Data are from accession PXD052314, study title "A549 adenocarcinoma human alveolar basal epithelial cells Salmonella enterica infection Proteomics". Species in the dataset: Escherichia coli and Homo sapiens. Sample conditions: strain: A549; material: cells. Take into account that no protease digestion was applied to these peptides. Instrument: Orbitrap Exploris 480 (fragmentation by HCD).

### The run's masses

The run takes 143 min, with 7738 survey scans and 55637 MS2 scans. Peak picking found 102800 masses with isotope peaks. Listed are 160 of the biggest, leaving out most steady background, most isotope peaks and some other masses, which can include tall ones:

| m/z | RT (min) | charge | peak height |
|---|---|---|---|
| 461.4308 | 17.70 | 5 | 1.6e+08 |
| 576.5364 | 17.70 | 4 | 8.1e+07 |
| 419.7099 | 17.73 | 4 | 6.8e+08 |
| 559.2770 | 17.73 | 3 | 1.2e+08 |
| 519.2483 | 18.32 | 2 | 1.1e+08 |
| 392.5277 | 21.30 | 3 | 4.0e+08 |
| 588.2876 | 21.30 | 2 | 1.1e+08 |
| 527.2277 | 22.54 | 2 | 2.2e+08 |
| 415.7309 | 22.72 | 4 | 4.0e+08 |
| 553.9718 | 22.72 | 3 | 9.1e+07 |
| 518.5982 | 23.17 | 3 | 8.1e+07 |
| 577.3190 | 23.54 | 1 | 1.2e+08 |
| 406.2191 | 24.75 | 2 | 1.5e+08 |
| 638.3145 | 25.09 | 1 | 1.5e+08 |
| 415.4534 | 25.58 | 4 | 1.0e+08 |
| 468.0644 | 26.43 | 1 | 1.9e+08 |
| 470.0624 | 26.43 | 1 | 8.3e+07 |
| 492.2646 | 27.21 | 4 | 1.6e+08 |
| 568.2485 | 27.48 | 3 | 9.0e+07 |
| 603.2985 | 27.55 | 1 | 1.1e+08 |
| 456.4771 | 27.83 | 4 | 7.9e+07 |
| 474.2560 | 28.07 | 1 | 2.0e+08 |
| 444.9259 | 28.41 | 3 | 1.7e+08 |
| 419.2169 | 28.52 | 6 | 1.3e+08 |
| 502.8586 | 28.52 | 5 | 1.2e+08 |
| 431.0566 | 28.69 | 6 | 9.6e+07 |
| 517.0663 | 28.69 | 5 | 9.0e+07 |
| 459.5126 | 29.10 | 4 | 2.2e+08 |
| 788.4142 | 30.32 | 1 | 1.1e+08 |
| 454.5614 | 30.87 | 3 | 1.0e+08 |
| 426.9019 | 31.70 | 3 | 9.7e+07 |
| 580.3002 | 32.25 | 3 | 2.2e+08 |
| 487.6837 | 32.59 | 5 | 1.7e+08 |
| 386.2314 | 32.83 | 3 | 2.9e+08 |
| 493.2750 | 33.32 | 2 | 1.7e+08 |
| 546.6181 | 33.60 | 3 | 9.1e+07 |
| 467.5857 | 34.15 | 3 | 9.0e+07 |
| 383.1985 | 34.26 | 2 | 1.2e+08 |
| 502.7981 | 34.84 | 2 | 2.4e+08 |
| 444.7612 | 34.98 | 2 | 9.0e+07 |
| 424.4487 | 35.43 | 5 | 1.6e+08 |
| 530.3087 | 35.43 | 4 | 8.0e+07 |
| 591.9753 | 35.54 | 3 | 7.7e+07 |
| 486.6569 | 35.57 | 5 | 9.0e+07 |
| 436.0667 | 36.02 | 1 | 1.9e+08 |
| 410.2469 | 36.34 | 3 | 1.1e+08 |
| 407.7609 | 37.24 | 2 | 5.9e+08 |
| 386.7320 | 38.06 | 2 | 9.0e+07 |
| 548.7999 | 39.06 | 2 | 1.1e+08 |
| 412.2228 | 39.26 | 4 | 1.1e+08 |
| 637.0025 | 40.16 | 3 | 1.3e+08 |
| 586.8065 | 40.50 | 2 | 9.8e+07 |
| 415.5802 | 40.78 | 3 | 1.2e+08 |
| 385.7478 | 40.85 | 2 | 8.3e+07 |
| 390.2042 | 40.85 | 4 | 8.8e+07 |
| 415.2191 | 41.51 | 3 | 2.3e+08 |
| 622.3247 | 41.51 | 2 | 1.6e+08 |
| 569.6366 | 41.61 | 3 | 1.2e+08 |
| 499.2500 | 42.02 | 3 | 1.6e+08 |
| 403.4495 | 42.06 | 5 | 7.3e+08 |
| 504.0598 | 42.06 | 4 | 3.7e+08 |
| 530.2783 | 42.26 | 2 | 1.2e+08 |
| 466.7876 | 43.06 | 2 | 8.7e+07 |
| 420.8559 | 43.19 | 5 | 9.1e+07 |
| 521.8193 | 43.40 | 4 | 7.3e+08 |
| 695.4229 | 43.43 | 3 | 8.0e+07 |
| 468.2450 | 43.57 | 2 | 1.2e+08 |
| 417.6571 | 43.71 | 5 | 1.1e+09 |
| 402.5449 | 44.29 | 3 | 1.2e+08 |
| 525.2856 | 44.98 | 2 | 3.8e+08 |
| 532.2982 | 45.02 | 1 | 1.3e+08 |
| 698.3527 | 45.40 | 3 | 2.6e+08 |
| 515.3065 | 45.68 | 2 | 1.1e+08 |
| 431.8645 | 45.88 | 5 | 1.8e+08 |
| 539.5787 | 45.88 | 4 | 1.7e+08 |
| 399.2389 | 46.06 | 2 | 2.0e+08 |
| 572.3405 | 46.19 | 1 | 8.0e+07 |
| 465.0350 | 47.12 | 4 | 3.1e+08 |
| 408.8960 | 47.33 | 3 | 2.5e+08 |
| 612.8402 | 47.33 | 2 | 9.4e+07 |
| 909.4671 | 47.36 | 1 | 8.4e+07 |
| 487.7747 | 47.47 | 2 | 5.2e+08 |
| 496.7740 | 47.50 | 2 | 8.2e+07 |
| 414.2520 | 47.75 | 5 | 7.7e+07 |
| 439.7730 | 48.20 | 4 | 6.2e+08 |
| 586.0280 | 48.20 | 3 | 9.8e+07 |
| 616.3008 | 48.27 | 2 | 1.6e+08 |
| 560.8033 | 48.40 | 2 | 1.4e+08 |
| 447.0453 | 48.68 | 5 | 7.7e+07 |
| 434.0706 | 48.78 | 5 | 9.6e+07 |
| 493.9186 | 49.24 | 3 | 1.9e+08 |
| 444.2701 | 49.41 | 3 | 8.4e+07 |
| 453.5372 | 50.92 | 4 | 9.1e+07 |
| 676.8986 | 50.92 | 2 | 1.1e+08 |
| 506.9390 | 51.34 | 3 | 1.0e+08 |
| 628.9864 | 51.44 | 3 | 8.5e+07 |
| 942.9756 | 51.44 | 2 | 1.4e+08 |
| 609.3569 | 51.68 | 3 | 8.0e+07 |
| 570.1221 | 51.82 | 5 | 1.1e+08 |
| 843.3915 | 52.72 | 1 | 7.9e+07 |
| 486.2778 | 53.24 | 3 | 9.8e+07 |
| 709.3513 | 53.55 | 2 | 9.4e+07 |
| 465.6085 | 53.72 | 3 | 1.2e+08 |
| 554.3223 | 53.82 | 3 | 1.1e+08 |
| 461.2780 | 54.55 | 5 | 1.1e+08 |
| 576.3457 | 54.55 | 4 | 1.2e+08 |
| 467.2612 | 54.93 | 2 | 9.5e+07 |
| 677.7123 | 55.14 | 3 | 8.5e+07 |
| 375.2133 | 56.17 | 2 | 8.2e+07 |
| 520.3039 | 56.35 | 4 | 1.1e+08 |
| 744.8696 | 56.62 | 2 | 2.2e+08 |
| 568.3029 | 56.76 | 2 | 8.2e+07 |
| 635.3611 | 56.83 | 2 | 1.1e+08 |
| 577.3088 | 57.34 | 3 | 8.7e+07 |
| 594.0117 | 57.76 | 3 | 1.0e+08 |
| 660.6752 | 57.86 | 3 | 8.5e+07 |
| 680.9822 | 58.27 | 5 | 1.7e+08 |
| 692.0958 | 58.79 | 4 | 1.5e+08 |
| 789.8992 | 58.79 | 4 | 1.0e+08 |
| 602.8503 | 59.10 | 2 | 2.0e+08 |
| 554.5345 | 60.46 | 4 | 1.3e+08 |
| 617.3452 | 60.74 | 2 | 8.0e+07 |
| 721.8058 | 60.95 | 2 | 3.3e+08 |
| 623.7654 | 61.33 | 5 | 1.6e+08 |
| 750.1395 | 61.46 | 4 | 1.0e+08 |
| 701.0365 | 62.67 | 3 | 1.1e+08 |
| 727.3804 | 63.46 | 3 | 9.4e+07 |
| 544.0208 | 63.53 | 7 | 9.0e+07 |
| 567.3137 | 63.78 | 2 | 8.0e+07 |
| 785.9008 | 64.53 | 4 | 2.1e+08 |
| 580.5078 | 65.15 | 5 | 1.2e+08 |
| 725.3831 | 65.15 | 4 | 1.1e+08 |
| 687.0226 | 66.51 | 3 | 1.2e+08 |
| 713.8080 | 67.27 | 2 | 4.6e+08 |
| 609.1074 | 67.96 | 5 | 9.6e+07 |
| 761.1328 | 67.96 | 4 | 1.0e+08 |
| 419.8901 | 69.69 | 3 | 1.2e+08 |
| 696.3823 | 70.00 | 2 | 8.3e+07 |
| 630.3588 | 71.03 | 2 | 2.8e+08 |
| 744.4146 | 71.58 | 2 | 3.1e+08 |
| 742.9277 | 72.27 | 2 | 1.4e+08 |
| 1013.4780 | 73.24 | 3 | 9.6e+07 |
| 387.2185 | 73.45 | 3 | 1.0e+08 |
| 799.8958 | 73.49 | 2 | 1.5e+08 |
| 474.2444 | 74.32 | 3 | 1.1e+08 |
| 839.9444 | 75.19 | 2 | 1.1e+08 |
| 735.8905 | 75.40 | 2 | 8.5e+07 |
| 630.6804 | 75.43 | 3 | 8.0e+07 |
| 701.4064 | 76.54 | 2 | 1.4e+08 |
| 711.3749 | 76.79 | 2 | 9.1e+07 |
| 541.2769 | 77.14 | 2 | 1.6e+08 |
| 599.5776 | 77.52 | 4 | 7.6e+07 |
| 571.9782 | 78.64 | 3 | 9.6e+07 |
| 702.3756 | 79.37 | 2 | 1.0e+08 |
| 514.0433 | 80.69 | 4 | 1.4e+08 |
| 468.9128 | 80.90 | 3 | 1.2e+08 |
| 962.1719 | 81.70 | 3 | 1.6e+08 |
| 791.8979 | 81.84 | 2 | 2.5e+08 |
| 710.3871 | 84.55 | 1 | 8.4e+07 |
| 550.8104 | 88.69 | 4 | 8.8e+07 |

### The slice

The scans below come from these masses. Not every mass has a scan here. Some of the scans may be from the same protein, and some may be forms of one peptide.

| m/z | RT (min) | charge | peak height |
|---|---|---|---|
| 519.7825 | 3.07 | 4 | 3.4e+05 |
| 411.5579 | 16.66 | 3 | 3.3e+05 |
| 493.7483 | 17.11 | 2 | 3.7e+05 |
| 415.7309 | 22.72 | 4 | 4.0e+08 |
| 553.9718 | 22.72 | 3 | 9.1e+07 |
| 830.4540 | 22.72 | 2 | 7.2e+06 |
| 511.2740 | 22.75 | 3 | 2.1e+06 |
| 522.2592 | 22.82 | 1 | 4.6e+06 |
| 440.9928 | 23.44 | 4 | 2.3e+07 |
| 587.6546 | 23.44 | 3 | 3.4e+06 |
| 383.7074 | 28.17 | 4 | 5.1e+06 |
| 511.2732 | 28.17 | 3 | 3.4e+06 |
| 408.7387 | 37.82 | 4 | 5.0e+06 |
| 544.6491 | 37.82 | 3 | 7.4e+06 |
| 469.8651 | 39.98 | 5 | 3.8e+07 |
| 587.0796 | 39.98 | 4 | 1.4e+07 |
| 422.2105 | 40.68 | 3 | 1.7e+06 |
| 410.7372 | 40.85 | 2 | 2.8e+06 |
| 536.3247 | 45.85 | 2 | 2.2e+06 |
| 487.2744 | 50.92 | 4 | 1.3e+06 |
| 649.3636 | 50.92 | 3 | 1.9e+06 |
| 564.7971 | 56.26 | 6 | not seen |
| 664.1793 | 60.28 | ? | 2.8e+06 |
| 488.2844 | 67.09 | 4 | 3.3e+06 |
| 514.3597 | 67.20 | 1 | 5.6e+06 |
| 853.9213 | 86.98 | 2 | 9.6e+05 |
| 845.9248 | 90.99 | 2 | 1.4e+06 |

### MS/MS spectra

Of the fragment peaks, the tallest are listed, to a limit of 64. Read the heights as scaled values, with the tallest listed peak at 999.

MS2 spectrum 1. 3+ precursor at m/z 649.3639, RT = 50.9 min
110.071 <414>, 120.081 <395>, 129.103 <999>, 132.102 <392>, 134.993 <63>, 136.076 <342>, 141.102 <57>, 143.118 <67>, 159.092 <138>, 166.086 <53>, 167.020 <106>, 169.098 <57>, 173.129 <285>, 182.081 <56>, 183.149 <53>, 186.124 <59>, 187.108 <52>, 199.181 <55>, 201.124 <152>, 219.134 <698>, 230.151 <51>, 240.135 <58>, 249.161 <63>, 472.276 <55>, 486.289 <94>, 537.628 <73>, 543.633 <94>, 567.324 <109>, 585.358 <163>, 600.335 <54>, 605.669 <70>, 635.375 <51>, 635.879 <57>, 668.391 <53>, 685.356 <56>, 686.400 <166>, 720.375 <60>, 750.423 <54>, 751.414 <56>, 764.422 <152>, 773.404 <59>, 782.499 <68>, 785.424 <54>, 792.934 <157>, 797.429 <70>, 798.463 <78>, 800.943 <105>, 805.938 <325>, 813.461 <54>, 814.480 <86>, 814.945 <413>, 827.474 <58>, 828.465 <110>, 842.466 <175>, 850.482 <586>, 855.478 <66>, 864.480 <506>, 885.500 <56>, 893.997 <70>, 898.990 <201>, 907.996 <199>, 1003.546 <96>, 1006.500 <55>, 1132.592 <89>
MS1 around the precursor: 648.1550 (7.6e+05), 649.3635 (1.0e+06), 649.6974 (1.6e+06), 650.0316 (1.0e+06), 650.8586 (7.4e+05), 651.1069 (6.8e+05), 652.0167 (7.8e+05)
Leading candidate: RICIVTKEGIREETVSL, probability 99%
Source protein: Proteasome subunit beta type-1 (PSMB1, P20618)
Fragment assignments:
| m/z | ion |
|---|---|
| 132.102 | y1 |
| 187.108 | b3++ |
| 201.124 | y2-H2O |
| 219.134 | y2 |
| 472.276 | b8++ |
| 486.289 | b4 |
| 585.358 | b5 |
| 635.375 | b11++ |
| 635.879 | b11++ iso1 |
| 668.391 | b6-H2O |
| 686.400 | b6 |
| 764.422 | b13++ |
| 805.938 | b14-H2O++ |
| 814.945 | b14++ |
| 855.478 | b15-H2O++ |
| 864.480 | b15++ |
| 898.990 | b16-H2O++ |
| 907.996 | b16++ |
| 1003.546 | y9 |
| 1132.592 | y10 |

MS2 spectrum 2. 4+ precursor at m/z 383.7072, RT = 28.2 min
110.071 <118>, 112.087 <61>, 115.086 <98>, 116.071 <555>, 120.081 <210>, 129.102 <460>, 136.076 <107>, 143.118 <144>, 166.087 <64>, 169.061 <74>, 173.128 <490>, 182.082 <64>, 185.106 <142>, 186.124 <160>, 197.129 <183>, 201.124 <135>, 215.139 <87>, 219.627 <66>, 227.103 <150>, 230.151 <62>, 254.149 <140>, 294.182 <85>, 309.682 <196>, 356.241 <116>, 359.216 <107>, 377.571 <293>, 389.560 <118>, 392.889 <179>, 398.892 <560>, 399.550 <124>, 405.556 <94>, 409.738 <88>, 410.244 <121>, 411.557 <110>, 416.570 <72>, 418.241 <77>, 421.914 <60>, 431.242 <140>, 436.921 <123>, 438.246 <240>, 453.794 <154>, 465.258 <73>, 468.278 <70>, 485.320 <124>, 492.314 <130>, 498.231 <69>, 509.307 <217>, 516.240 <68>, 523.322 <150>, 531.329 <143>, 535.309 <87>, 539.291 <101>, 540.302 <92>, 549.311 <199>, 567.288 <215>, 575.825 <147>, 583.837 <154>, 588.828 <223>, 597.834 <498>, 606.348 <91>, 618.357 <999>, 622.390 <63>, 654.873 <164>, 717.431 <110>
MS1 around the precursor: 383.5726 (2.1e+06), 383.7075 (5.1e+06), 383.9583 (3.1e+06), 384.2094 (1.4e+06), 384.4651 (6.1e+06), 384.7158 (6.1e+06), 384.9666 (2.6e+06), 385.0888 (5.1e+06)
Leading candidate: EGIREETVSLRKD, probability 99%
Source protein: Proteasome subunit beta type-1 (PSMB1, P20618)
Fragment assignments:
| m/z | ion |
|---|---|
| 112.087 | imm R-NH3 |
| 169.061 | b2-H2O |
| 219.627 | b4-H2O++ |
| 309.682 | y5++ |
| 359.216 | y6++ |
| 409.738 | y7++ |
| 411.557 | y10+++ |
| 418.241 | y3 |
| 438.246 | b4-H2O |
| 465.258 | y8-H2O++ |
| 485.320 | int SLRK |
| 516.240 | int REET |
| 531.329 | y4 |
| 567.288 | b5-H2O |
| 618.357 | y5 |
| 717.431 | y6 |

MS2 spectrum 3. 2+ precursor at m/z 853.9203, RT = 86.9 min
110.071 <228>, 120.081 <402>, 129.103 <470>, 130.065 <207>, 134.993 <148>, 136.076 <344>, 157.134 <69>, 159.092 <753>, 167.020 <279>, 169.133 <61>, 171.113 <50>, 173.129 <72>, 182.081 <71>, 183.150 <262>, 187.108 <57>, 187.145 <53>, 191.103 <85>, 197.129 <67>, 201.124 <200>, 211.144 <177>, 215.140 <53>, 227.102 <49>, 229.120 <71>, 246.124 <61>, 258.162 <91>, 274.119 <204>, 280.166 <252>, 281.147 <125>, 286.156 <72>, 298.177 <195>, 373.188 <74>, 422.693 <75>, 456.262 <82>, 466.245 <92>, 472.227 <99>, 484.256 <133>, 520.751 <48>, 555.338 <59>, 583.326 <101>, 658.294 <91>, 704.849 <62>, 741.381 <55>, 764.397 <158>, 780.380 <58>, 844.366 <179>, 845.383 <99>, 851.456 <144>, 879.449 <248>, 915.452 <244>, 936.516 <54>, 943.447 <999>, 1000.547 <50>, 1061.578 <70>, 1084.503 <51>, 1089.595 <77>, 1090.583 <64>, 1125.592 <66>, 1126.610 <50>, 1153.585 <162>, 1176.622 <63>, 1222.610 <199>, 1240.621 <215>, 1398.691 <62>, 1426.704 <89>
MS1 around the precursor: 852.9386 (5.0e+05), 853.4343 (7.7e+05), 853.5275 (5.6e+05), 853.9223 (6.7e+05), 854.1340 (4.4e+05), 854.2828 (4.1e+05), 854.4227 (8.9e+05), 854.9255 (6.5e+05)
Leading candidate: RM(+15.99)EPQWVPISWVY, probability 99%
Source protein: Protein PALS2 (PALS2, Q9NZW5)
Fragment assignments:
| m/z | ion |
|---|---|
| 136.076 | imm Y |
| 159.092 | imm W |
| 182.081 | y1 |
| 280.166 | int PIS-H2O |
| 281.147 | y2 |
| 298.177 | int PIS |
| 373.188 | int SWV |
| 422.693 | b6++ |
| 472.227 | b7++ |
| 484.256 | int PISW |
| 520.751 | b8++ |
| 583.326 | int PISWV |
| 658.294 | b5 |
| 704.849 | b11-H2O++ |
| 764.397 | y6 |
| 780.380 | b6-CH4SO |
| 844.366 | b6 |
| 879.449 | b7-CH4SO |
| 915.452 | a7 |
| 943.447 | b7 |
| 1125.592 | a9 |
| 1153.585 | b9 |
| 1176.622 | b10-CH4SO |
| 1222.610 | b10-H2O |
| 1240.621 | b10 |
| 1426.704 | b11 |

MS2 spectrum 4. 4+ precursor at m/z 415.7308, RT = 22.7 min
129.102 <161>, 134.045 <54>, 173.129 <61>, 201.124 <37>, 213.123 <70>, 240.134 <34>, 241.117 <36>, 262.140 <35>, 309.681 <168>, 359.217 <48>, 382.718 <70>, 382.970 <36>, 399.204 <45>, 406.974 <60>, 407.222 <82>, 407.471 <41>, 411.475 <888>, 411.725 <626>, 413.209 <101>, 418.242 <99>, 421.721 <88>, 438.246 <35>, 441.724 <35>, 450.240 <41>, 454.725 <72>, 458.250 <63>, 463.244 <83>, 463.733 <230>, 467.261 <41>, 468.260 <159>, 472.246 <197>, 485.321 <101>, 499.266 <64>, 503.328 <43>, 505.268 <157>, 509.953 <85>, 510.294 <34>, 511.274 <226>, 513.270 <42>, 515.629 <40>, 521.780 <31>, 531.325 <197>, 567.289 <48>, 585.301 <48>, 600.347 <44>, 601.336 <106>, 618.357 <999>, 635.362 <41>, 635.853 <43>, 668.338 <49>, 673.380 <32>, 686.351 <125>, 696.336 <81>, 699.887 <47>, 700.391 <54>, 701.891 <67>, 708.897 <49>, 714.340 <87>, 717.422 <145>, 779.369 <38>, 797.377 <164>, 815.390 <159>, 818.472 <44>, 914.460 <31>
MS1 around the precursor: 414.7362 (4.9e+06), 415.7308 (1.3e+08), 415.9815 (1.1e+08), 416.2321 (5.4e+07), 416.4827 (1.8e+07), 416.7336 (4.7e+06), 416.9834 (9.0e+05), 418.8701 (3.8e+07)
Relative to scan 2, this peptide measures about 128.09 Da heavier. Recurring here: scan 2's y3, y4, y5, y5++, y6 and y6++.
Leading candidate: KEGIREETVSLRKD, probability 99%
Source protein: Proteasome subunit beta type-1 (PSMB1, P20618)
Fragment assignments:
| m/z | ion |
|---|---|
| 134.045 | y1 |
| 173.129 | int TV-CO |
| 201.124 | int TV |
| 240.134 | b2-H2O |
| 241.117 | b2-NH3 |
| 262.140 | y2 |
| 309.681 | y5++ |
| 359.217 | y6++ |
| 411.475 | parent-NH3++++ |
| 411.725 | parent-NH3++++ iso1 |
| 413.209 | b7-NH3++ |
| 418.242 | y3 |
| 421.721 | b7++ |
| 463.244 | b8-H2O++ |
| 463.733 | b8-NH3++ |
| 468.260 | y12+++ |
| 472.246 | b8++ |
| 485.321 | int SLRK |
| 511.274 | y13+++ |
| 513.270 | b9-NH3++ |
| 521.780 | b9++ |
| 531.325 | y4 |
| 600.347 | y5-H2O |
| 601.336 | y5-NH3 |
| 618.357 | y5 |
| 673.380 | y11++ |
| 699.887 | b12++ |
| 700.391 | y6-NH3 |
| 701.891 | y12++ |
| 717.422 | y6 |
| 818.472 | y7 |

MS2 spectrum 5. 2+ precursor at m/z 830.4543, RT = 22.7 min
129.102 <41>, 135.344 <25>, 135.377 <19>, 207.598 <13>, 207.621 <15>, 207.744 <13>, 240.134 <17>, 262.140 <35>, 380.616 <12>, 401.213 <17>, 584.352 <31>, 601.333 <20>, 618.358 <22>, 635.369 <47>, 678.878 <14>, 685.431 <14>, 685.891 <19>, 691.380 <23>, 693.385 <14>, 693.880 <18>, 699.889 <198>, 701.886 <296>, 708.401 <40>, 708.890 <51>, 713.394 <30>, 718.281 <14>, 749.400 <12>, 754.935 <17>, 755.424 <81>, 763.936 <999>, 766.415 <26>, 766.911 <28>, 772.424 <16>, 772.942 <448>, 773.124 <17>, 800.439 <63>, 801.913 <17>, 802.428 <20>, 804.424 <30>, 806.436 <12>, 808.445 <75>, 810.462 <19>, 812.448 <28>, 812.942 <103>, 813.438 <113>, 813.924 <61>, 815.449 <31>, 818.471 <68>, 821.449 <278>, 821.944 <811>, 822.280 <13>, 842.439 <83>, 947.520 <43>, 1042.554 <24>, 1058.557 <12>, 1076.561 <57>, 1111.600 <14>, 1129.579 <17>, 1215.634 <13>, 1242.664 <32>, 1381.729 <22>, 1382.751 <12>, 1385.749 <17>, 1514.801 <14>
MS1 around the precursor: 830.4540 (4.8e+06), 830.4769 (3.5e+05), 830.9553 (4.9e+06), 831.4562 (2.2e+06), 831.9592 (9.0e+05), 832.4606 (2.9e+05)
The same neutral mass as scan 4, at another charge and at about the same time. Shared peaks include scan 4's b12++, y2, y5, y7 and y12++.
Leading candidate: KEGIREETVSLRKD, probability 99%
Source protein: Proteasome subunit beta type-1 (PSMB1, P20618)
Fragment assignments:
| m/z | ion |
|---|---|
| 240.134 | b2-H2O |
| 262.140 | y2 |
| 401.213 | y3-NH3 |
| 584.352 | b5 |
| 601.333 | y5-NH3 |
| 618.358 | y5 |
| 691.380 | b12-NH3++ |
| 699.889 | b12++ |
| 701.886 | y12++ |
| 713.394 | b6 |
| 754.935 | b13-H2O++ |
| 755.424 | b13-NH3++ |
| 763.936 | b13++ |
| 766.415 | y13++ |
| 766.911 | y13++ iso1 |
| 818.471 | y7 |
| 821.449 | parent-H2O++ |
| 821.944 | parent-NH3++ |
| 842.439 | b7 |
| 947.520 | y8 |
| 1042.554 | b9 |
| 1058.557 | y9-H2O |
| 1076.561 | y9 |
| 1129.579 | b10 |
| 1215.634 | y10-NH3 |
| 1242.664 | b11 |
| 1381.729 | b12-NH3 |
| 1385.749 | y12-NH3 |

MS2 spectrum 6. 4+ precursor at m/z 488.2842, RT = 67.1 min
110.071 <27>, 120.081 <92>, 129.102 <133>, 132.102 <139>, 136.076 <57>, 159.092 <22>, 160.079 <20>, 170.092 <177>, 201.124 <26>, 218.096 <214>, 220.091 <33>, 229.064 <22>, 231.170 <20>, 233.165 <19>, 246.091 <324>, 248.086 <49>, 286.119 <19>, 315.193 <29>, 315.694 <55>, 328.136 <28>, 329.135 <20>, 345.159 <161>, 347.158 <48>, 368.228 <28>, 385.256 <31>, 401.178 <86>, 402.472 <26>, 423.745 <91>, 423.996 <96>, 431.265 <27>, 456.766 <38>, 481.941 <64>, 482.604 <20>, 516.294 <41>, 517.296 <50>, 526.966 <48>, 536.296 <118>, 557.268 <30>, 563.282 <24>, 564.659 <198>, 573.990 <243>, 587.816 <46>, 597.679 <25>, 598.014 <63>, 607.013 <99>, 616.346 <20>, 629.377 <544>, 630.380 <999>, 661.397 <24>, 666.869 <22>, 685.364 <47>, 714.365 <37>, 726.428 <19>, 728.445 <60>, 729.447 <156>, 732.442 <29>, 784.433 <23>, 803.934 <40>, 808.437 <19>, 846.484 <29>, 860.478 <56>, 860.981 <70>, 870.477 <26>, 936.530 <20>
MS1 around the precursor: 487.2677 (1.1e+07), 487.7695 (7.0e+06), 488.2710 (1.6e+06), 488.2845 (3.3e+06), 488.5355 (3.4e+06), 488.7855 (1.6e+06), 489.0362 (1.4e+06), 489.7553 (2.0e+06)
Leading candidate: REDVGKVKFDIRYIVL, probability 99%
Source protein: Tubulin--tyrosine ligase-like protein 12 (TTLL12, Q14166)
Fragment assignments:
| m/z | ion |
|---|---|
| 120.081 | imm F |
| 132.102 | y1 |
| 136.076 | imm Y |
| 231.170 | y2 |
| 401.178 | b3 |
| 456.766 | b8++ |
| 481.941 | b12+++ |
| 536.296 | b13+++ |
| 557.268 | b5 |
| 573.990 | b14+++ |
| 587.816 | b10++ |
| 607.013 | b15+++ |
| 685.364 | b6 |
| 784.433 | b7 |
| 803.934 | b13++ |
| 860.478 | b14++ |
| 860.981 | b14++ iso1 |

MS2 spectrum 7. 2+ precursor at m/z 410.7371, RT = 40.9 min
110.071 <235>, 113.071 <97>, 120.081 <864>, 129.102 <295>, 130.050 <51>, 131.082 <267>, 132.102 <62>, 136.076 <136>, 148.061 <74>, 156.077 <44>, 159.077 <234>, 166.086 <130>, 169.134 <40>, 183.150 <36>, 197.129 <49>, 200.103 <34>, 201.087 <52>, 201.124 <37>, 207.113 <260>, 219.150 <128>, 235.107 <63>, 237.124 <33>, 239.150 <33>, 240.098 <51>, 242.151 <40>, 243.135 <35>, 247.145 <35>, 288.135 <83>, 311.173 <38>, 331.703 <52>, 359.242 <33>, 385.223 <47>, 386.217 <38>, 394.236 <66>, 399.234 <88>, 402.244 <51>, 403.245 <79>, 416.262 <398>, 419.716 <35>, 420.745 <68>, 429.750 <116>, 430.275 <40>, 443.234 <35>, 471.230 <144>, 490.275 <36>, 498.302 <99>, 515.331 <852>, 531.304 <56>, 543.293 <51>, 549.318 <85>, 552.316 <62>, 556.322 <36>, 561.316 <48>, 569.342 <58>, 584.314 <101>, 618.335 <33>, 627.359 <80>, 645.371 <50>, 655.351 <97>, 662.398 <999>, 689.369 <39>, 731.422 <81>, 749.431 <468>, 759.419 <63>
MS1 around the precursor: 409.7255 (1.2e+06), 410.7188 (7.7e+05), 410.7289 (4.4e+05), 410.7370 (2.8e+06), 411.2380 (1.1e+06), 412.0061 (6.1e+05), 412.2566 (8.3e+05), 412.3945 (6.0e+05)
Leading candidate: ASFVRQL, probability 90%
Fragment assignments:
| m/z | ion |
|---|---|
| 120.081 | imm F |
| 131.082 | a2 |
| 132.102 | y1 |
| 159.077 | b2 |
| 207.113 | int SF-CO |
| 219.150 | int FV-CO |
| 235.107 | int SF |
| 242.151 | y2-H2O |
| 243.135 | y2-NH3 |
| 247.145 | int FV |
| 288.135 | b3-H2O |
| 331.703 | y5++ |
| 399.234 | y3-NH3 |
| 403.245 | int FVR |
| 416.262 | y3 |
| 490.275 | int SFVR |
| 498.302 | y4-NH3 |
| 515.331 | y4 |
| 531.304 | int FVRQ |
| 561.316 | b5 |
| 645.371 | y5-NH3 |
| 662.398 | y5 |
| 689.369 | b6 |
| 731.422 | y6-H2O |
| 749.431 | y6 |

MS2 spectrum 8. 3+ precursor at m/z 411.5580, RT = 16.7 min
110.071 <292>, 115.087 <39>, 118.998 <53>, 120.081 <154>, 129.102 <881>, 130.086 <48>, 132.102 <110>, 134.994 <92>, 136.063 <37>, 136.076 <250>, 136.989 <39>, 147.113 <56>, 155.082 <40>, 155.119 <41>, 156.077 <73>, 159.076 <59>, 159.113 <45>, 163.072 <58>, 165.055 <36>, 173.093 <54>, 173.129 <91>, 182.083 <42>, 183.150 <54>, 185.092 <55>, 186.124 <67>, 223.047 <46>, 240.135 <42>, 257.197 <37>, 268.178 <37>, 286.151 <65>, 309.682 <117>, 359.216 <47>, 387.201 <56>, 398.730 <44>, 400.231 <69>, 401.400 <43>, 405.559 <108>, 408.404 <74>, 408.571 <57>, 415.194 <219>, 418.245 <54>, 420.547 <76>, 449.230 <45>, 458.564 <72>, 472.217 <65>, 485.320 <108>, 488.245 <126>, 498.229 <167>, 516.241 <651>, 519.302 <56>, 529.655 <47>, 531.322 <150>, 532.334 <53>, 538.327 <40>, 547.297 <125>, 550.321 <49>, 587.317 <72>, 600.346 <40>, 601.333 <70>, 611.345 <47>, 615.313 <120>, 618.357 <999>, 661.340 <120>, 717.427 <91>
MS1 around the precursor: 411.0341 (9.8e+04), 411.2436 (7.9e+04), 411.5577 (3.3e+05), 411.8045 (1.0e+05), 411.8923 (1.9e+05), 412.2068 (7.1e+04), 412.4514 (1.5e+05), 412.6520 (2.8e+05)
Against scan 2, the neutral mass is about 299.15 Da lighter. Recurring here: scan 2's y3, y4, y5, y5++, y6 and y6++.
Leading candidate: REETVSLRKD, probability 99%
Source protein: Proteasome subunit beta type-1 (PSMB1, P20618)
Fragment assignments:
| m/z | ion |
|---|---|
| 286.151 | b2 |
| 309.682 | y5++ |
| 359.216 | y6++ |
| 387.201 | a3 |
| 400.231 | y3-H2O |
| 405.559 | parent-H2O+++ |
| 415.194 | b3 |
| 418.245 | y3 |
| 485.320 | int SLRK |
| 488.245 | a4 |
| 498.229 | b4-H2O |
| 516.241 | b4 |
| 531.322 | y4 |
| 550.321 | b9++ |
| 587.317 | a5 |
| 600.346 | y5-H2O |
| 601.333 | y5-NH3 |
| 615.313 | b5 |
| 618.357 | y5 |
| 717.427 | y6 |

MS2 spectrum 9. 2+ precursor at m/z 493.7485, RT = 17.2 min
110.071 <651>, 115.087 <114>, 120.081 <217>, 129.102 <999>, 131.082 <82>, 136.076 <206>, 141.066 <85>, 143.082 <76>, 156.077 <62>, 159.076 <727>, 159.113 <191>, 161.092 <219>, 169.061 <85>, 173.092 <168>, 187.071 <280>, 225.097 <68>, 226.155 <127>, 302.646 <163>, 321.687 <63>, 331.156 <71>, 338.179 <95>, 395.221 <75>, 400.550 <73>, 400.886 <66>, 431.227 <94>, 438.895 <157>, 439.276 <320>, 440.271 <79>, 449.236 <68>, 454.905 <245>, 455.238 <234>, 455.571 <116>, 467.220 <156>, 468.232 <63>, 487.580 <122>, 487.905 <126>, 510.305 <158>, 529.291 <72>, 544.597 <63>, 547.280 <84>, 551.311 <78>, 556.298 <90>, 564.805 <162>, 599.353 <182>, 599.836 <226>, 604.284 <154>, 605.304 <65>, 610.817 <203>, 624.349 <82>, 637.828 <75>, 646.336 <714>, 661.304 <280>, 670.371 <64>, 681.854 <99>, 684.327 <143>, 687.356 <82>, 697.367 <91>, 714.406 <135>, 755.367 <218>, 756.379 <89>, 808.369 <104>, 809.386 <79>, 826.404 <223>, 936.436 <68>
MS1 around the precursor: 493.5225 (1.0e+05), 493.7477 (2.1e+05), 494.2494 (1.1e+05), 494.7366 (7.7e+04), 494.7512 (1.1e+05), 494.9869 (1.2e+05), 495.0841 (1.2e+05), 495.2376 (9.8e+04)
Leading candidate: (+42.01)-SGSNPKAAAAA, probability 80%
Source protein: Protein unc-119 homolog B (UNC119B, A6NIH7), if the peptide is right
Fragment assignments:
| m/z | ion |
|---|---|
| 143.082 | y2-H2O |
| 159.076 | a2 |
| 161.092 | y2 |
| 169.061 | b2-H2O |
| 187.071 | b2 |
| 599.353 | y7 |
| 684.327 | b7 |
| 755.367 | b8 |
| 809.386 | b9-NH3 |
| 826.404 | b9 |

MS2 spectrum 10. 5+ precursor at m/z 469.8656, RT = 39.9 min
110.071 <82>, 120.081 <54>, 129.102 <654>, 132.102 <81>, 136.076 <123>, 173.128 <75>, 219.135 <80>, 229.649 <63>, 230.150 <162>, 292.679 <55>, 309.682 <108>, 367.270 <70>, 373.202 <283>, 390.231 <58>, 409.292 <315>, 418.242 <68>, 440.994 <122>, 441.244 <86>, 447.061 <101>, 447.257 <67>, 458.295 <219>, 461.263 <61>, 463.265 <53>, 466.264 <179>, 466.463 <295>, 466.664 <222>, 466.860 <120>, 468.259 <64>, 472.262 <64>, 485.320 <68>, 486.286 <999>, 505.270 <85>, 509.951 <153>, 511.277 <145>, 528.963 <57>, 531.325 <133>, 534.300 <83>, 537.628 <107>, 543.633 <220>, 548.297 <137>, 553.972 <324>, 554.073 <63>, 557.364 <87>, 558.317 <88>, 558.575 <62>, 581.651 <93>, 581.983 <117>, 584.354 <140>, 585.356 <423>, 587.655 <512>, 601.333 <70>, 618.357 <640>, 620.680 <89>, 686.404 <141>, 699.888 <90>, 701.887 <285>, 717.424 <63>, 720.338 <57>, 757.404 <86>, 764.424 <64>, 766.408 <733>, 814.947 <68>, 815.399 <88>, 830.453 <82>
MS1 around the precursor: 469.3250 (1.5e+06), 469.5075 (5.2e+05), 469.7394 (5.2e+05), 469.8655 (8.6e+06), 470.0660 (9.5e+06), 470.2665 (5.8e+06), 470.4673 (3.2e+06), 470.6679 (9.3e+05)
Compared with scan 1, this peptide measures about 399.22 Da heavier. Recurring here: that scan's b4, b5, b6, b13++ and b14++. Shifted by that mass: that scan's y1 to 531.325 (y4 here), y2 to 618.357 (y5 here).
Leading candidate: RICIVTKEGIREETVSLRKD, probability 99%
Source protein: Proteasome subunit beta type-1 (PSMB1, P20618)
Fragment assignments:
| m/z | ion |
|---|---|
| 230.150 | int TK |
| 309.682 | y5++ |
| 373.202 | b3 |
| 418.242 | y3 |
| 458.295 | a4 |
| 463.265 | b8-H2O++ |
| 466.264 | parent-H2O^5 |
| 466.463 | parent-NH3^5 |
| 466.664 | parent-NH3^5 iso1 |
| 466.860 | parent-NH3^5 iso2 |
| 468.259 | y12+++ |
| 485.320 | int SLRK |
| 486.286 | b4 |
| 509.951 | b13+++ |
| 511.277 | y13+++ |
| 531.325 | y4 |
| 543.633 | b14+++ |
| 553.972 | y14+++ |
| 557.364 | a5 |
| 585.356 | b5 |
| 587.655 | y15+++ |
| 601.333 | y5-NH3 |
| 618.357 | y5 |
| 620.680 | y16+++ |
| 686.404 | b6 |
| 701.887 | y12++ |
| 717.424 | y6 |
| 757.404 | y13-H2O++ |
| 764.424 | b13++ |
| 766.408 | y13++ |
| 814.947 | b14++ |
| 830.453 | y14++ |

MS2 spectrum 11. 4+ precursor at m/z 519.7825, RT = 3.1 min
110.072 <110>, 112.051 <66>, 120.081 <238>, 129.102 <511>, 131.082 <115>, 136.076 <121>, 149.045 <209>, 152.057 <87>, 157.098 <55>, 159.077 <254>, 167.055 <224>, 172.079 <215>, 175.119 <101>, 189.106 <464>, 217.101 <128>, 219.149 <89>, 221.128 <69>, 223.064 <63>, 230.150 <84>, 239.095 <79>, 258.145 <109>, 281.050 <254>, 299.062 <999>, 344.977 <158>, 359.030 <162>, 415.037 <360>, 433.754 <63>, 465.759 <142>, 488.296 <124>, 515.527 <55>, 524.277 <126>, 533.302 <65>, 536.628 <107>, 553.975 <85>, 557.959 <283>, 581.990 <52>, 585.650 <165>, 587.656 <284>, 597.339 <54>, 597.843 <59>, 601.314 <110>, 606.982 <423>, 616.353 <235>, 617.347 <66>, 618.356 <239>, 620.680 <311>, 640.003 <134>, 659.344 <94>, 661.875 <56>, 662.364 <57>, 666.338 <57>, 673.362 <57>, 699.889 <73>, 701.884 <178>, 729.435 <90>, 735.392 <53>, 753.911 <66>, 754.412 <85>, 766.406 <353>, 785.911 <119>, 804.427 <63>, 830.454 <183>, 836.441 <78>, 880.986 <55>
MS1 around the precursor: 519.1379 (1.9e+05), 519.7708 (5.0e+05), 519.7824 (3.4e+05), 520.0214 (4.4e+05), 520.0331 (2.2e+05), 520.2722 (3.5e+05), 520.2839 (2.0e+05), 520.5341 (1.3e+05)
Relative to scan 10, the neutral mass is about 269.19 Da lighter. Shared peaks include that scan's y5, y12++, y13++, y14++, y14+++, y15+++ and y16+++. Shifted by that mass: that scan's b4 to 217.101 (b2 here).
Leading candidate: CIVTKEGIREETVSLRKD, probability 90%
Source protein: Proteasome subunit beta type-1 (PSMB1, P20618)
Fragment assignments:
| m/z | ion |
|---|---|
| 189.106 | a2 |
| 217.101 | b2 |
| 465.759 | y16++++ |
| 515.527 | parent-NH3++++ |
| 553.975 | y14+++ |
| 587.656 | y15+++ |
| 618.356 | y5 |
| 620.680 | y16+++ |
| 701.884 | y12++ |
| 766.406 | y13++ |
| 830.454 | y14++ |
| 880.986 | y15++ |

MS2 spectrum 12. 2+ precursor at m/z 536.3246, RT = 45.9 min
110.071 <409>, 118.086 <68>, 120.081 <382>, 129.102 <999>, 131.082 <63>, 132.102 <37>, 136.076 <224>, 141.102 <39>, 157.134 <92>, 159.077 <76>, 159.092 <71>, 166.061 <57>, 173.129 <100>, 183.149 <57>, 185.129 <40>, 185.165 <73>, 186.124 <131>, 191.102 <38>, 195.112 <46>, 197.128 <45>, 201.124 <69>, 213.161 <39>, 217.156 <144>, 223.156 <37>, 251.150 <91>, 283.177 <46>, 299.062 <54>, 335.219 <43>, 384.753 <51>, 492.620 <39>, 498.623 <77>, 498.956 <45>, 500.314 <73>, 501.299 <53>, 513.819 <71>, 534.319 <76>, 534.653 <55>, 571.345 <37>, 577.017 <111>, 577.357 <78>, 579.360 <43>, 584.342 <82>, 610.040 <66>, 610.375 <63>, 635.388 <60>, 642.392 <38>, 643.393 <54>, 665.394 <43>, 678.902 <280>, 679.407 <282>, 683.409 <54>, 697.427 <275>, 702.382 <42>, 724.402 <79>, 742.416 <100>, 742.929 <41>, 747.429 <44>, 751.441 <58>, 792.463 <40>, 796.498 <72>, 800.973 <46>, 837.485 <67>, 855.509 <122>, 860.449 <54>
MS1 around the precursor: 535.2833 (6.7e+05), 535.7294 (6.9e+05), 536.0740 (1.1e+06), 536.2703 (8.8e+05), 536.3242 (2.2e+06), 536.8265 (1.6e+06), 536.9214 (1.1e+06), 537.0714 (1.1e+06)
Leading candidate: KGLNVETLVV, probability 70%; KGVVESAALVV, probability 10%
More than one peptide fits the precursor and some of the fragments.
Fragment assignments under the best match:
| m/z | ion |
|---|---|
| 118.086 | y1 |
| 186.124 | b2 |
| 217.156 | y2 |
| 724.402 | b7-H2O |
| 742.416 | b7 |
| 837.485 | b8-H2O |
| 855.509 | b8 |

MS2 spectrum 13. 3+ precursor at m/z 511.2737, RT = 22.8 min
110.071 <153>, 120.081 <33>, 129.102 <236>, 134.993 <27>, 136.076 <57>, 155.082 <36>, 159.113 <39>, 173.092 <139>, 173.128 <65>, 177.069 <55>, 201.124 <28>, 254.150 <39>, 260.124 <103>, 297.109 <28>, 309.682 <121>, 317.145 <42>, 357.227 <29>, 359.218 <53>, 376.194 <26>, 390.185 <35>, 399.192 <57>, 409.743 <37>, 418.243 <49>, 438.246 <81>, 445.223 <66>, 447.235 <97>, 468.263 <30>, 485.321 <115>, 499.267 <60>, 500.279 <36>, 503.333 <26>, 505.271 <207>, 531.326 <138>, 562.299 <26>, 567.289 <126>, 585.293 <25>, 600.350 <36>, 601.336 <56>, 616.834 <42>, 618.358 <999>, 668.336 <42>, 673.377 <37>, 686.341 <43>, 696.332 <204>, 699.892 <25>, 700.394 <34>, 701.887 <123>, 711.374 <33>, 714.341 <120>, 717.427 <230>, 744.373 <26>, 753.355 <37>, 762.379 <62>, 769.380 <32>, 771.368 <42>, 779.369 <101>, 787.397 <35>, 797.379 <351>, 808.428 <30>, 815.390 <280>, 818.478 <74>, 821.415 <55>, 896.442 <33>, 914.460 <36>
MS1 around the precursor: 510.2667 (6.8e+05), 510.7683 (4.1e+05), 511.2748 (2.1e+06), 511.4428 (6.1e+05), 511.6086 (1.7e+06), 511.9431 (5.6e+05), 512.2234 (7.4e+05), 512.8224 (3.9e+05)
The same neutral mass as scan 2, at another charge, but 5 min earlier. The peaks in common include scan 2's y3, y4, y5, y5++, y6, y6++ and y7++.
Leading candidate: EGIREETVSLRKD, probability 99%
Source protein: Proteasome subunit beta type-1 (PSMB1, P20618)
Fragment assignments:
| m/z | ion |
|---|---|
| 173.128 | int TV-CO |
| 201.124 | int TV |
| 309.682 | y5++ |
| 357.227 | int SLR |
| 359.218 | y6++ |
| 399.192 | b7-H2O++ |
| 409.743 | y7++ |
| 418.243 | y3 |
| 438.246 | b4-H2O |
| 468.263 | y12+++ |
| 485.321 | int SLRK |
| 505.271 | parent-H2O+++ |
| 531.326 | y4 |
| 567.289 | b5-H2O |
| 600.350 | y5-H2O |
| 601.336 | y5-NH3 |
| 616.834 | y10++ |
| 618.358 | y5 |
| 673.377 | y11++ |
| 696.332 | b6-H2O |
| 699.892 | b12++ |
| 700.394 | y6-NH3 |
| 701.887 | y12++ |
| 714.341 | b6 |
| 717.427 | y6 |
| 787.397 | a7 |
| 797.379 | b7-H2O |
| 815.390 | b7 |
| 818.478 | y7 |
| 896.442 | b8-H2O |
| 914.460 | b8 |

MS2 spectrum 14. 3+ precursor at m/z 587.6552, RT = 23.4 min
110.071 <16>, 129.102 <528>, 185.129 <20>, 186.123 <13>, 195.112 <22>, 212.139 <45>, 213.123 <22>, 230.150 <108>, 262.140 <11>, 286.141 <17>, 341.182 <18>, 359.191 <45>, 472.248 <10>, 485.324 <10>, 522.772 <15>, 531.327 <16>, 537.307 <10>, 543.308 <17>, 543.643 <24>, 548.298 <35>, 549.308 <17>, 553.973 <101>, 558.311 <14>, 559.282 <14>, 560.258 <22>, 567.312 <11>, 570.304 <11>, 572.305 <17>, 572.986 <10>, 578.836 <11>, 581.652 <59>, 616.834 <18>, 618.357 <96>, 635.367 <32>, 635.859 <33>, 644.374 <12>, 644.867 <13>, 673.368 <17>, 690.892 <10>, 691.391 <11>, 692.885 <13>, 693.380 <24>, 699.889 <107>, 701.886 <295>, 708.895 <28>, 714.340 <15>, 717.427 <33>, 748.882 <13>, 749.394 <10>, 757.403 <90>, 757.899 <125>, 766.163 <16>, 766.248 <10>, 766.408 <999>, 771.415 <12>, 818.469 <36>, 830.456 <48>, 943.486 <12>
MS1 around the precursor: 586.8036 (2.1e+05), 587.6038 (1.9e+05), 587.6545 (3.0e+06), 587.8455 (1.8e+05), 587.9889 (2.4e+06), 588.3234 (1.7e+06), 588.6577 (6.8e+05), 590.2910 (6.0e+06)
Against scan 4, the neutral mass is about 101.05 Da heavier. The peaks in common include scan 4's y2, y4, y5, y6, y7 and y12++. Shifted by that mass, divided by the ion's charge: that scan's b7++ to 472.248 (b8++ here), b8++ to 522.772 (b9++ here), b9++ to 572.305 (b10++ here).
Leading candidate: TKEGIREETVSLRKD, probability 99%
Source protein: Proteasome subunit beta type-1 (PSMB1, P20618)
Fragment assignments:
| m/z | ion |
|---|---|
| 212.139 | b2-H2O |
| 213.123 | b2-NH3 |
| 230.150 | b2 |
| 262.140 | y2 |
| 341.182 | b3-H2O |
| 359.191 | b3 |
| 472.248 | b8++ |
| 485.324 | int SLRK |
| 522.772 | b9++ |
| 531.327 | y4 |
| 553.973 | y14+++ |
| 572.305 | b10++ |
| 581.652 | parent-H2O+++ |
| 616.834 | y10++ |
| 618.357 | y5 |
| 692.885 | y12-H2O++ |
| 693.380 | y12-NH3++ |
| 701.886 | y12++ |
| 717.427 | y6 |
| 757.403 | y13-H2O++ |
| 757.899 | y13-NH3++ |
| 766.408 | y13++ |
| 818.469 | y7 |
| 830.456 | y14++ |
| 943.486 | b8 |

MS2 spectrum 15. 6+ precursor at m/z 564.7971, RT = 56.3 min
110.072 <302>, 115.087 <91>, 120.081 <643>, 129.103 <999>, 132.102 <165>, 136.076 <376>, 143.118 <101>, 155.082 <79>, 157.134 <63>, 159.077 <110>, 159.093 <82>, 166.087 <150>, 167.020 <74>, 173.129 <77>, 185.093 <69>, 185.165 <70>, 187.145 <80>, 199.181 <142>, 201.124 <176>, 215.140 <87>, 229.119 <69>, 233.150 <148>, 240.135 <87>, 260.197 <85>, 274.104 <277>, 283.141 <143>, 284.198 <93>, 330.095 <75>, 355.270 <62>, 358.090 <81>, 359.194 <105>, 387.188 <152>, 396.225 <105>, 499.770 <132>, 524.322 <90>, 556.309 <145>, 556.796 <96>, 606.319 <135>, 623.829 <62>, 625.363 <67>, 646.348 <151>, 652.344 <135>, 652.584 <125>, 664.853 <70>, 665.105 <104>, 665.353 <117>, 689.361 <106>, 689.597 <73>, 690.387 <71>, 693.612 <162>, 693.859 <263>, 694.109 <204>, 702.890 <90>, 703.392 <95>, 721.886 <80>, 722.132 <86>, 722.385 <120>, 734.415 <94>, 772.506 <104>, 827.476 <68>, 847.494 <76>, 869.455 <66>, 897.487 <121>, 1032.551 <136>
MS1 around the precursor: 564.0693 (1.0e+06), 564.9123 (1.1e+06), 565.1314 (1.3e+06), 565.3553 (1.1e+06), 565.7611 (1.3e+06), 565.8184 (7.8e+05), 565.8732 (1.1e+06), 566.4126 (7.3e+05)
Leading candidate: unassigned

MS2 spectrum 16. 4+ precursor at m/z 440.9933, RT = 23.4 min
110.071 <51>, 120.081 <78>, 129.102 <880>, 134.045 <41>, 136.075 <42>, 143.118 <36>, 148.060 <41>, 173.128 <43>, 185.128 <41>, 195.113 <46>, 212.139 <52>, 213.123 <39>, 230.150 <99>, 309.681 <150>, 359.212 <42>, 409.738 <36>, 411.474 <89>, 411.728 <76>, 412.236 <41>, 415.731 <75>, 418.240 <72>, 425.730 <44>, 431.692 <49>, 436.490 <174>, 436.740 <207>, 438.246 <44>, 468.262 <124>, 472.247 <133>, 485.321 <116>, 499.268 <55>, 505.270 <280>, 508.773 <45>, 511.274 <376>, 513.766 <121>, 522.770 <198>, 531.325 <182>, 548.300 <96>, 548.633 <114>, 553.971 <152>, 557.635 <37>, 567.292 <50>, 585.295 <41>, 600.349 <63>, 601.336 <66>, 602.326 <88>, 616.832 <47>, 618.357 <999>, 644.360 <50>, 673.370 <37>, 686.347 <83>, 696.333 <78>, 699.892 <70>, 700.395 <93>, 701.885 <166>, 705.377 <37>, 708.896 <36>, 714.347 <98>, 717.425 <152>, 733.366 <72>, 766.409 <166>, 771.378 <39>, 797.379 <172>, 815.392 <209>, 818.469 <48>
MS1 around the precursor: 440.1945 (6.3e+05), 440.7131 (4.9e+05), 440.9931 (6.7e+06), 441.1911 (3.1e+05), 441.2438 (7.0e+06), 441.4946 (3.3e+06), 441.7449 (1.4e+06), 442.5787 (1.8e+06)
The same neutral mass as scan 14, in a different charge state and at about the same time. Recurring here: scan 14's y4, y5, y6, y7, y10++, y12++, y13++ and y14+++.
Leading candidate: TKEGIREETVSLRKD, probability 99%
Source protein: Proteasome subunit beta type-1 (PSMB1, P20618)
Fragment assignments:
| m/z | ion |
|---|---|
| 134.045 | y1 |
| 212.139 | b2-H2O |
| 213.123 | b2-NH3 |
| 230.150 | b2 |
| 309.681 | y5++ |
| 359.212 | y6++ |
| 409.738 | y7++ |
| 415.731 | y14++++ |
| 418.240 | y3 |
| 436.490 | parent-H2O++++ |
| 436.740 | parent-NH3++++ |
| 468.262 | y12+++ |
| 472.247 | b8++ |
| 485.321 | int SLRK |
| 511.274 | y13+++ |
| 513.766 | b9-H2O++ |
| 522.770 | b9++ |
| 531.325 | y4 |
| 553.971 | y14+++ |
| 600.349 | y5-H2O |
| 601.336 | y5-NH3 |
| 616.832 | y10++ |
| 618.357 | y5 |
| 673.370 | y11++ |
| 700.395 | y6-NH3 |
| 701.885 | y12++ |
| 717.425 | y6 |
| 766.409 | y13++ |
| 818.469 | y7 |

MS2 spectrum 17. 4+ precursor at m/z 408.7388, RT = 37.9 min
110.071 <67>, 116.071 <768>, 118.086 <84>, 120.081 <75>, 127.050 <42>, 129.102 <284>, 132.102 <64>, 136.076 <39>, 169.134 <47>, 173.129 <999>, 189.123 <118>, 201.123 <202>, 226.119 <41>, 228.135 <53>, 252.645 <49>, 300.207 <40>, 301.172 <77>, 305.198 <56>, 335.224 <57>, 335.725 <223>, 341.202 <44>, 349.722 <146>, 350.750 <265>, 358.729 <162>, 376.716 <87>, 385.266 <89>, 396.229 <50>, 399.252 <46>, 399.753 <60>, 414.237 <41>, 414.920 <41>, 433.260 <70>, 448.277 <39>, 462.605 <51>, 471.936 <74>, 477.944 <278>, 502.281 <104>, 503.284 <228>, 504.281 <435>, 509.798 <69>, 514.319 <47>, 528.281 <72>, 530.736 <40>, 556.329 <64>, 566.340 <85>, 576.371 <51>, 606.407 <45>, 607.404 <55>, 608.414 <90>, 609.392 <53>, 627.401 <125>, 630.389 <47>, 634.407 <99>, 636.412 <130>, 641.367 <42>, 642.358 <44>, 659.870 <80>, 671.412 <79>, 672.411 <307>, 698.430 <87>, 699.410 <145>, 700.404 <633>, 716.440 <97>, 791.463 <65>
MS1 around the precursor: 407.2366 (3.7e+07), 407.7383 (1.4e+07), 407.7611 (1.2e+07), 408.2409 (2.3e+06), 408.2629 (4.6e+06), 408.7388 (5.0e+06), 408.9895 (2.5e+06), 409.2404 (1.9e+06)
Leading candidate: SLGDKINLSQKKTSI, probability 99%
Source protein: Coatomer subunit beta (COPB1, P53618)
Fragment assignments:
| m/z | ion |
|---|---|
| 132.102 | y1 |
| 173.129 | a2 |
| 201.123 | b2 |
| 414.237 | int LGDK |
| 448.277 | y4 |
| 471.936 | b13+++ |
| 477.944 | y13+++ |
| 509.798 | y9++ |
| 566.340 | y10++ |
| 576.371 | y5 |
| 630.389 | y11++ |
| 791.463 | y7 |

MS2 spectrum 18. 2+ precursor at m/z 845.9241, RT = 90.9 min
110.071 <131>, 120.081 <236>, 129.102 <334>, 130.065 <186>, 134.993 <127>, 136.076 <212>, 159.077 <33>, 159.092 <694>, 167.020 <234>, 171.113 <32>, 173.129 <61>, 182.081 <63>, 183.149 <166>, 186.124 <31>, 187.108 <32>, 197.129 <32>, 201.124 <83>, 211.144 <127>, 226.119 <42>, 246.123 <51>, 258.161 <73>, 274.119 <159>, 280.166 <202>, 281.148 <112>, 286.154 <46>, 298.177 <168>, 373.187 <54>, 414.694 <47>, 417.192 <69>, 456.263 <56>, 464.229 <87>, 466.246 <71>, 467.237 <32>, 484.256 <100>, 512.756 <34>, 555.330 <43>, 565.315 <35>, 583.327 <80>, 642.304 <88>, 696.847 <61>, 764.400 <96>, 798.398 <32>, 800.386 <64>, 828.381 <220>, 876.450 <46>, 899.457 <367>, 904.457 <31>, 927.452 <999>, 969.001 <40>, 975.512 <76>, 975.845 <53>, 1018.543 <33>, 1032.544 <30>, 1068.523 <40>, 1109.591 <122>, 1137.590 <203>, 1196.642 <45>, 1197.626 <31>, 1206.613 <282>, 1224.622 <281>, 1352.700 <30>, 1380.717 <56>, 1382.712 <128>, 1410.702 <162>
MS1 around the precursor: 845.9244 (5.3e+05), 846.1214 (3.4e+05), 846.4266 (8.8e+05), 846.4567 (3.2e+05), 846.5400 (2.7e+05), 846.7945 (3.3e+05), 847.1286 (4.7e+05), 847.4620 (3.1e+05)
Relative to scan 3, this peptide measures about 15.99 Da lighter. The peaks in common include scan 3's y1, y2 and y6. Shifted by that mass, divided by the ion's charge: scan 3's b5 to 642.304, b6 to 828.381, b6++ to 414.694, b7 to 927.452, b7++ to 464.229.
Leading candidate: RMEPQWVPISWVY, probability 99%
Source protein: Protein PALS2 (PALS2, Q9NZW5)
Fragment assignments:
| m/z | ion |
|---|---|
| 136.076 | imm Y |
| 159.092 | imm W |
| 173.129 | int IS-CO |
| 182.081 | y1 |
| 183.149 | int PI-CO |
| 197.129 | int VP |
| 201.124 | int IS |
| 211.144 | int PI |
| 226.119 | int PQ |
| 246.123 | int SW-CO |
| 258.161 | int WV-CO |
| 274.119 | int SW |
| 280.166 | int PIS-H2O |
| 281.148 | y2 |
| 286.154 | int WV |
| 298.177 | int PIS |
| 373.187 | int SWV |
| 414.694 | b6++ |
| 417.192 | b3 |
| 464.229 | b7++ |
| 484.256 | int PISW |
| 512.756 | b8++ |
| 583.327 | int PISWV |
| 642.304 | b5 |
| 696.847 | b11-H2O++ |
| 764.400 | y6 |
| 800.386 | a6 |
| 828.381 | b6 |
| 899.457 | a7 |
| 927.452 | b7 |
| 1109.591 | a9 |
| 1137.590 | b9 |
| 1206.613 | b10-H2O |
| 1224.622 | b10 |
| 1382.712 | a11 |
| 1410.702 | b11 |

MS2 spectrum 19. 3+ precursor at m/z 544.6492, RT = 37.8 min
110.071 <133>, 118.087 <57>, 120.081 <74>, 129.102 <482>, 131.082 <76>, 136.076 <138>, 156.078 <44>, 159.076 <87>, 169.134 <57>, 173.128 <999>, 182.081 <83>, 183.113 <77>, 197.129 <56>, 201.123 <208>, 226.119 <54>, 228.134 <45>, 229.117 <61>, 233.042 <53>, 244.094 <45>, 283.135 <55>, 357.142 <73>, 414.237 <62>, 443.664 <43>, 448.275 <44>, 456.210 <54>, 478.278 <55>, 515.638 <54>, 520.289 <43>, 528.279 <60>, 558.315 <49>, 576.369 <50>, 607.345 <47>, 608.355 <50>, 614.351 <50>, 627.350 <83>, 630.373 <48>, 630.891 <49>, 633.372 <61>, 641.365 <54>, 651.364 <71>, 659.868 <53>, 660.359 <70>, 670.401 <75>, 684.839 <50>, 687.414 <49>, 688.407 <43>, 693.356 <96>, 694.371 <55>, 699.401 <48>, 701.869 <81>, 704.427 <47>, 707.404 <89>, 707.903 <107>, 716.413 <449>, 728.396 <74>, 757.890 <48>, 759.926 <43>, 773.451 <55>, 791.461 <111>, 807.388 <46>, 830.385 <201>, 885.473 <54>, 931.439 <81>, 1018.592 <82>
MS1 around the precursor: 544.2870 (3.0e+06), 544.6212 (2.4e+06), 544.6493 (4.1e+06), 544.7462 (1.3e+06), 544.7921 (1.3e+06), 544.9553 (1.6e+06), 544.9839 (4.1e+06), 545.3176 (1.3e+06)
Same neutral mass as scan 17, at another charge and at about the same time. Recurring here: that scan's b2, y4, y5 and y7.
Leading candidate: SLGDKINLSQKKTSI, probability 99%
Source protein: Coatomer subunit beta (COPB1, P53618)
Fragment assignments:
| m/z | ion |
|---|---|
| 173.128 | a2 |
| 183.113 | b2-H2O |
| 201.123 | b2 |
| 228.134 | int IN |
| 414.237 | int LGDK |
| 448.275 | y4 |
| 515.638 | y14+++ |
| 576.369 | y5 |
| 614.351 | b6 |
| 687.414 | y6-NH3 |
| 704.427 | y6 |
| 707.404 | b13++ |
| 707.903 | y13-NH3++ |
| 716.413 | y13++ |
| 728.396 | b7 |
| 773.451 | y7-H2O |
| 791.461 | y7 |
| 1018.592 | y9 |

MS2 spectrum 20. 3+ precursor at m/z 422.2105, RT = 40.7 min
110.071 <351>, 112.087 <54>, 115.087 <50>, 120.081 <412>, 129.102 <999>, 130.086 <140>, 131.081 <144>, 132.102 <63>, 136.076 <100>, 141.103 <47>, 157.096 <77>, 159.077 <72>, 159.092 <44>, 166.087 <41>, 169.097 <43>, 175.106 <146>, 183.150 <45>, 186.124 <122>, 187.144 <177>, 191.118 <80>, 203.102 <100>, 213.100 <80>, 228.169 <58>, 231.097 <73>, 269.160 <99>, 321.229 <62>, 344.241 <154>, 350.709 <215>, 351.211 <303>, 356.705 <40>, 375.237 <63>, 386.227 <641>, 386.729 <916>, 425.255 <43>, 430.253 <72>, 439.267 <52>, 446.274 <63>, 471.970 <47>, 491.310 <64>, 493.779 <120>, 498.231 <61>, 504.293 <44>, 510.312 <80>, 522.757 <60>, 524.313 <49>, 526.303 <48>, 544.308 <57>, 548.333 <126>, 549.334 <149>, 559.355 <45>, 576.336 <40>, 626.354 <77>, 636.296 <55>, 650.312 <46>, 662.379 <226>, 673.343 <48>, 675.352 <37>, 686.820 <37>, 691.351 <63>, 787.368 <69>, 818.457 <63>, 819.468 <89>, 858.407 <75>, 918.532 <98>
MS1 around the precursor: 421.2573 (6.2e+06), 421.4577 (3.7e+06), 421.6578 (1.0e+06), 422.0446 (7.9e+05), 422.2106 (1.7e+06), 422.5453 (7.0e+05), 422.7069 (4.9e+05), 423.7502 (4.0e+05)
Leading candidate: unknown

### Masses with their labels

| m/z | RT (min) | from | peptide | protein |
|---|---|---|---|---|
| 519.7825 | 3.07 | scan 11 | CIVTKEGIREETVSLRKD | PSMB1 |
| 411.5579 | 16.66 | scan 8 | REETVSLRKD | PSMB1 |
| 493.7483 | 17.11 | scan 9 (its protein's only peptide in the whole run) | (+42.01)-SGSNPKAAAAA (uncertain) | UNC119B, if the peptide is right (rests on one peptide) |
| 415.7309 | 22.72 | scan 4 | KEGIREETVSLRKD | PSMB1 |
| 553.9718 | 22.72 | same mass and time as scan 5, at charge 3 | KEGIREETVSLRKD | PSMB1 |
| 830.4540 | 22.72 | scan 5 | KEGIREETVSLRKD | PSMB1 |
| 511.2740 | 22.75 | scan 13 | EGIREETVSLRKD | PSMB1 |
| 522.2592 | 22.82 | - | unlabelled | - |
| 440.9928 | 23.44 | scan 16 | TKEGIREETVSLRKD | PSMB1 |
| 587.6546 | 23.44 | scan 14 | TKEGIREETVSLRKD | PSMB1 |
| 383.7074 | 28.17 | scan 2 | EGIREETVSLRKD | PSMB1 |
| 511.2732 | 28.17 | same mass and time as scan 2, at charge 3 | EGIREETVSLRKD | PSMB1 |
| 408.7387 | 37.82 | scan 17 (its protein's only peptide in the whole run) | SLGDKINLSQKKTSI | COPB1 (rests on one peptide) |
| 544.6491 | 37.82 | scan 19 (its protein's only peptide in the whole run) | SLGDKINLSQKKTSI | COPB1 (rests on one peptide) |
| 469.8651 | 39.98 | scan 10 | RICIVTKEGIREETVSLRKD | PSMB1 |
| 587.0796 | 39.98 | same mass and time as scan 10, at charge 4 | RICIVTKEGIREETVSLRKD | PSMB1 |
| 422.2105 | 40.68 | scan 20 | unlabelled | - |
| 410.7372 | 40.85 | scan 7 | ASFVRQL | - |
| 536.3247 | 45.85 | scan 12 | KGLNVETLVV (uncertain) | - |
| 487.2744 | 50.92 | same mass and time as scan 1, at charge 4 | RICIVTKEGIREETVSL | PSMB1 |
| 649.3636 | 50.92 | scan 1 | RICIVTKEGIREETVSL | PSMB1 |
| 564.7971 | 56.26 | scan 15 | unlabelled | - |
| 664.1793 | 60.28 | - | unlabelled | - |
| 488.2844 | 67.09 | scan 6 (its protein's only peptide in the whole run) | REDVGKVKFDIRYIVL | TTLL12 (rests on one peptide) |
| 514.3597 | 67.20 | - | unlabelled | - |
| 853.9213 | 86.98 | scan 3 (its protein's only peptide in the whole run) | RM(+15.99)EPQWVPISWVY | PALS2 (rests on one peptide) |
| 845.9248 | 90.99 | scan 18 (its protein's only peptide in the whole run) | RMEPQWVPISWVY | PALS2 (rests on one peptide) |

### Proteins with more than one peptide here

- Scans 1, 2, 4, 5, 8, 10, 11, 13, 14 and 16: 7 peptides of Proteasome subunit beta type-1 (PSMB1, P20618). These scans cover residues 222-241 of its 241 residues.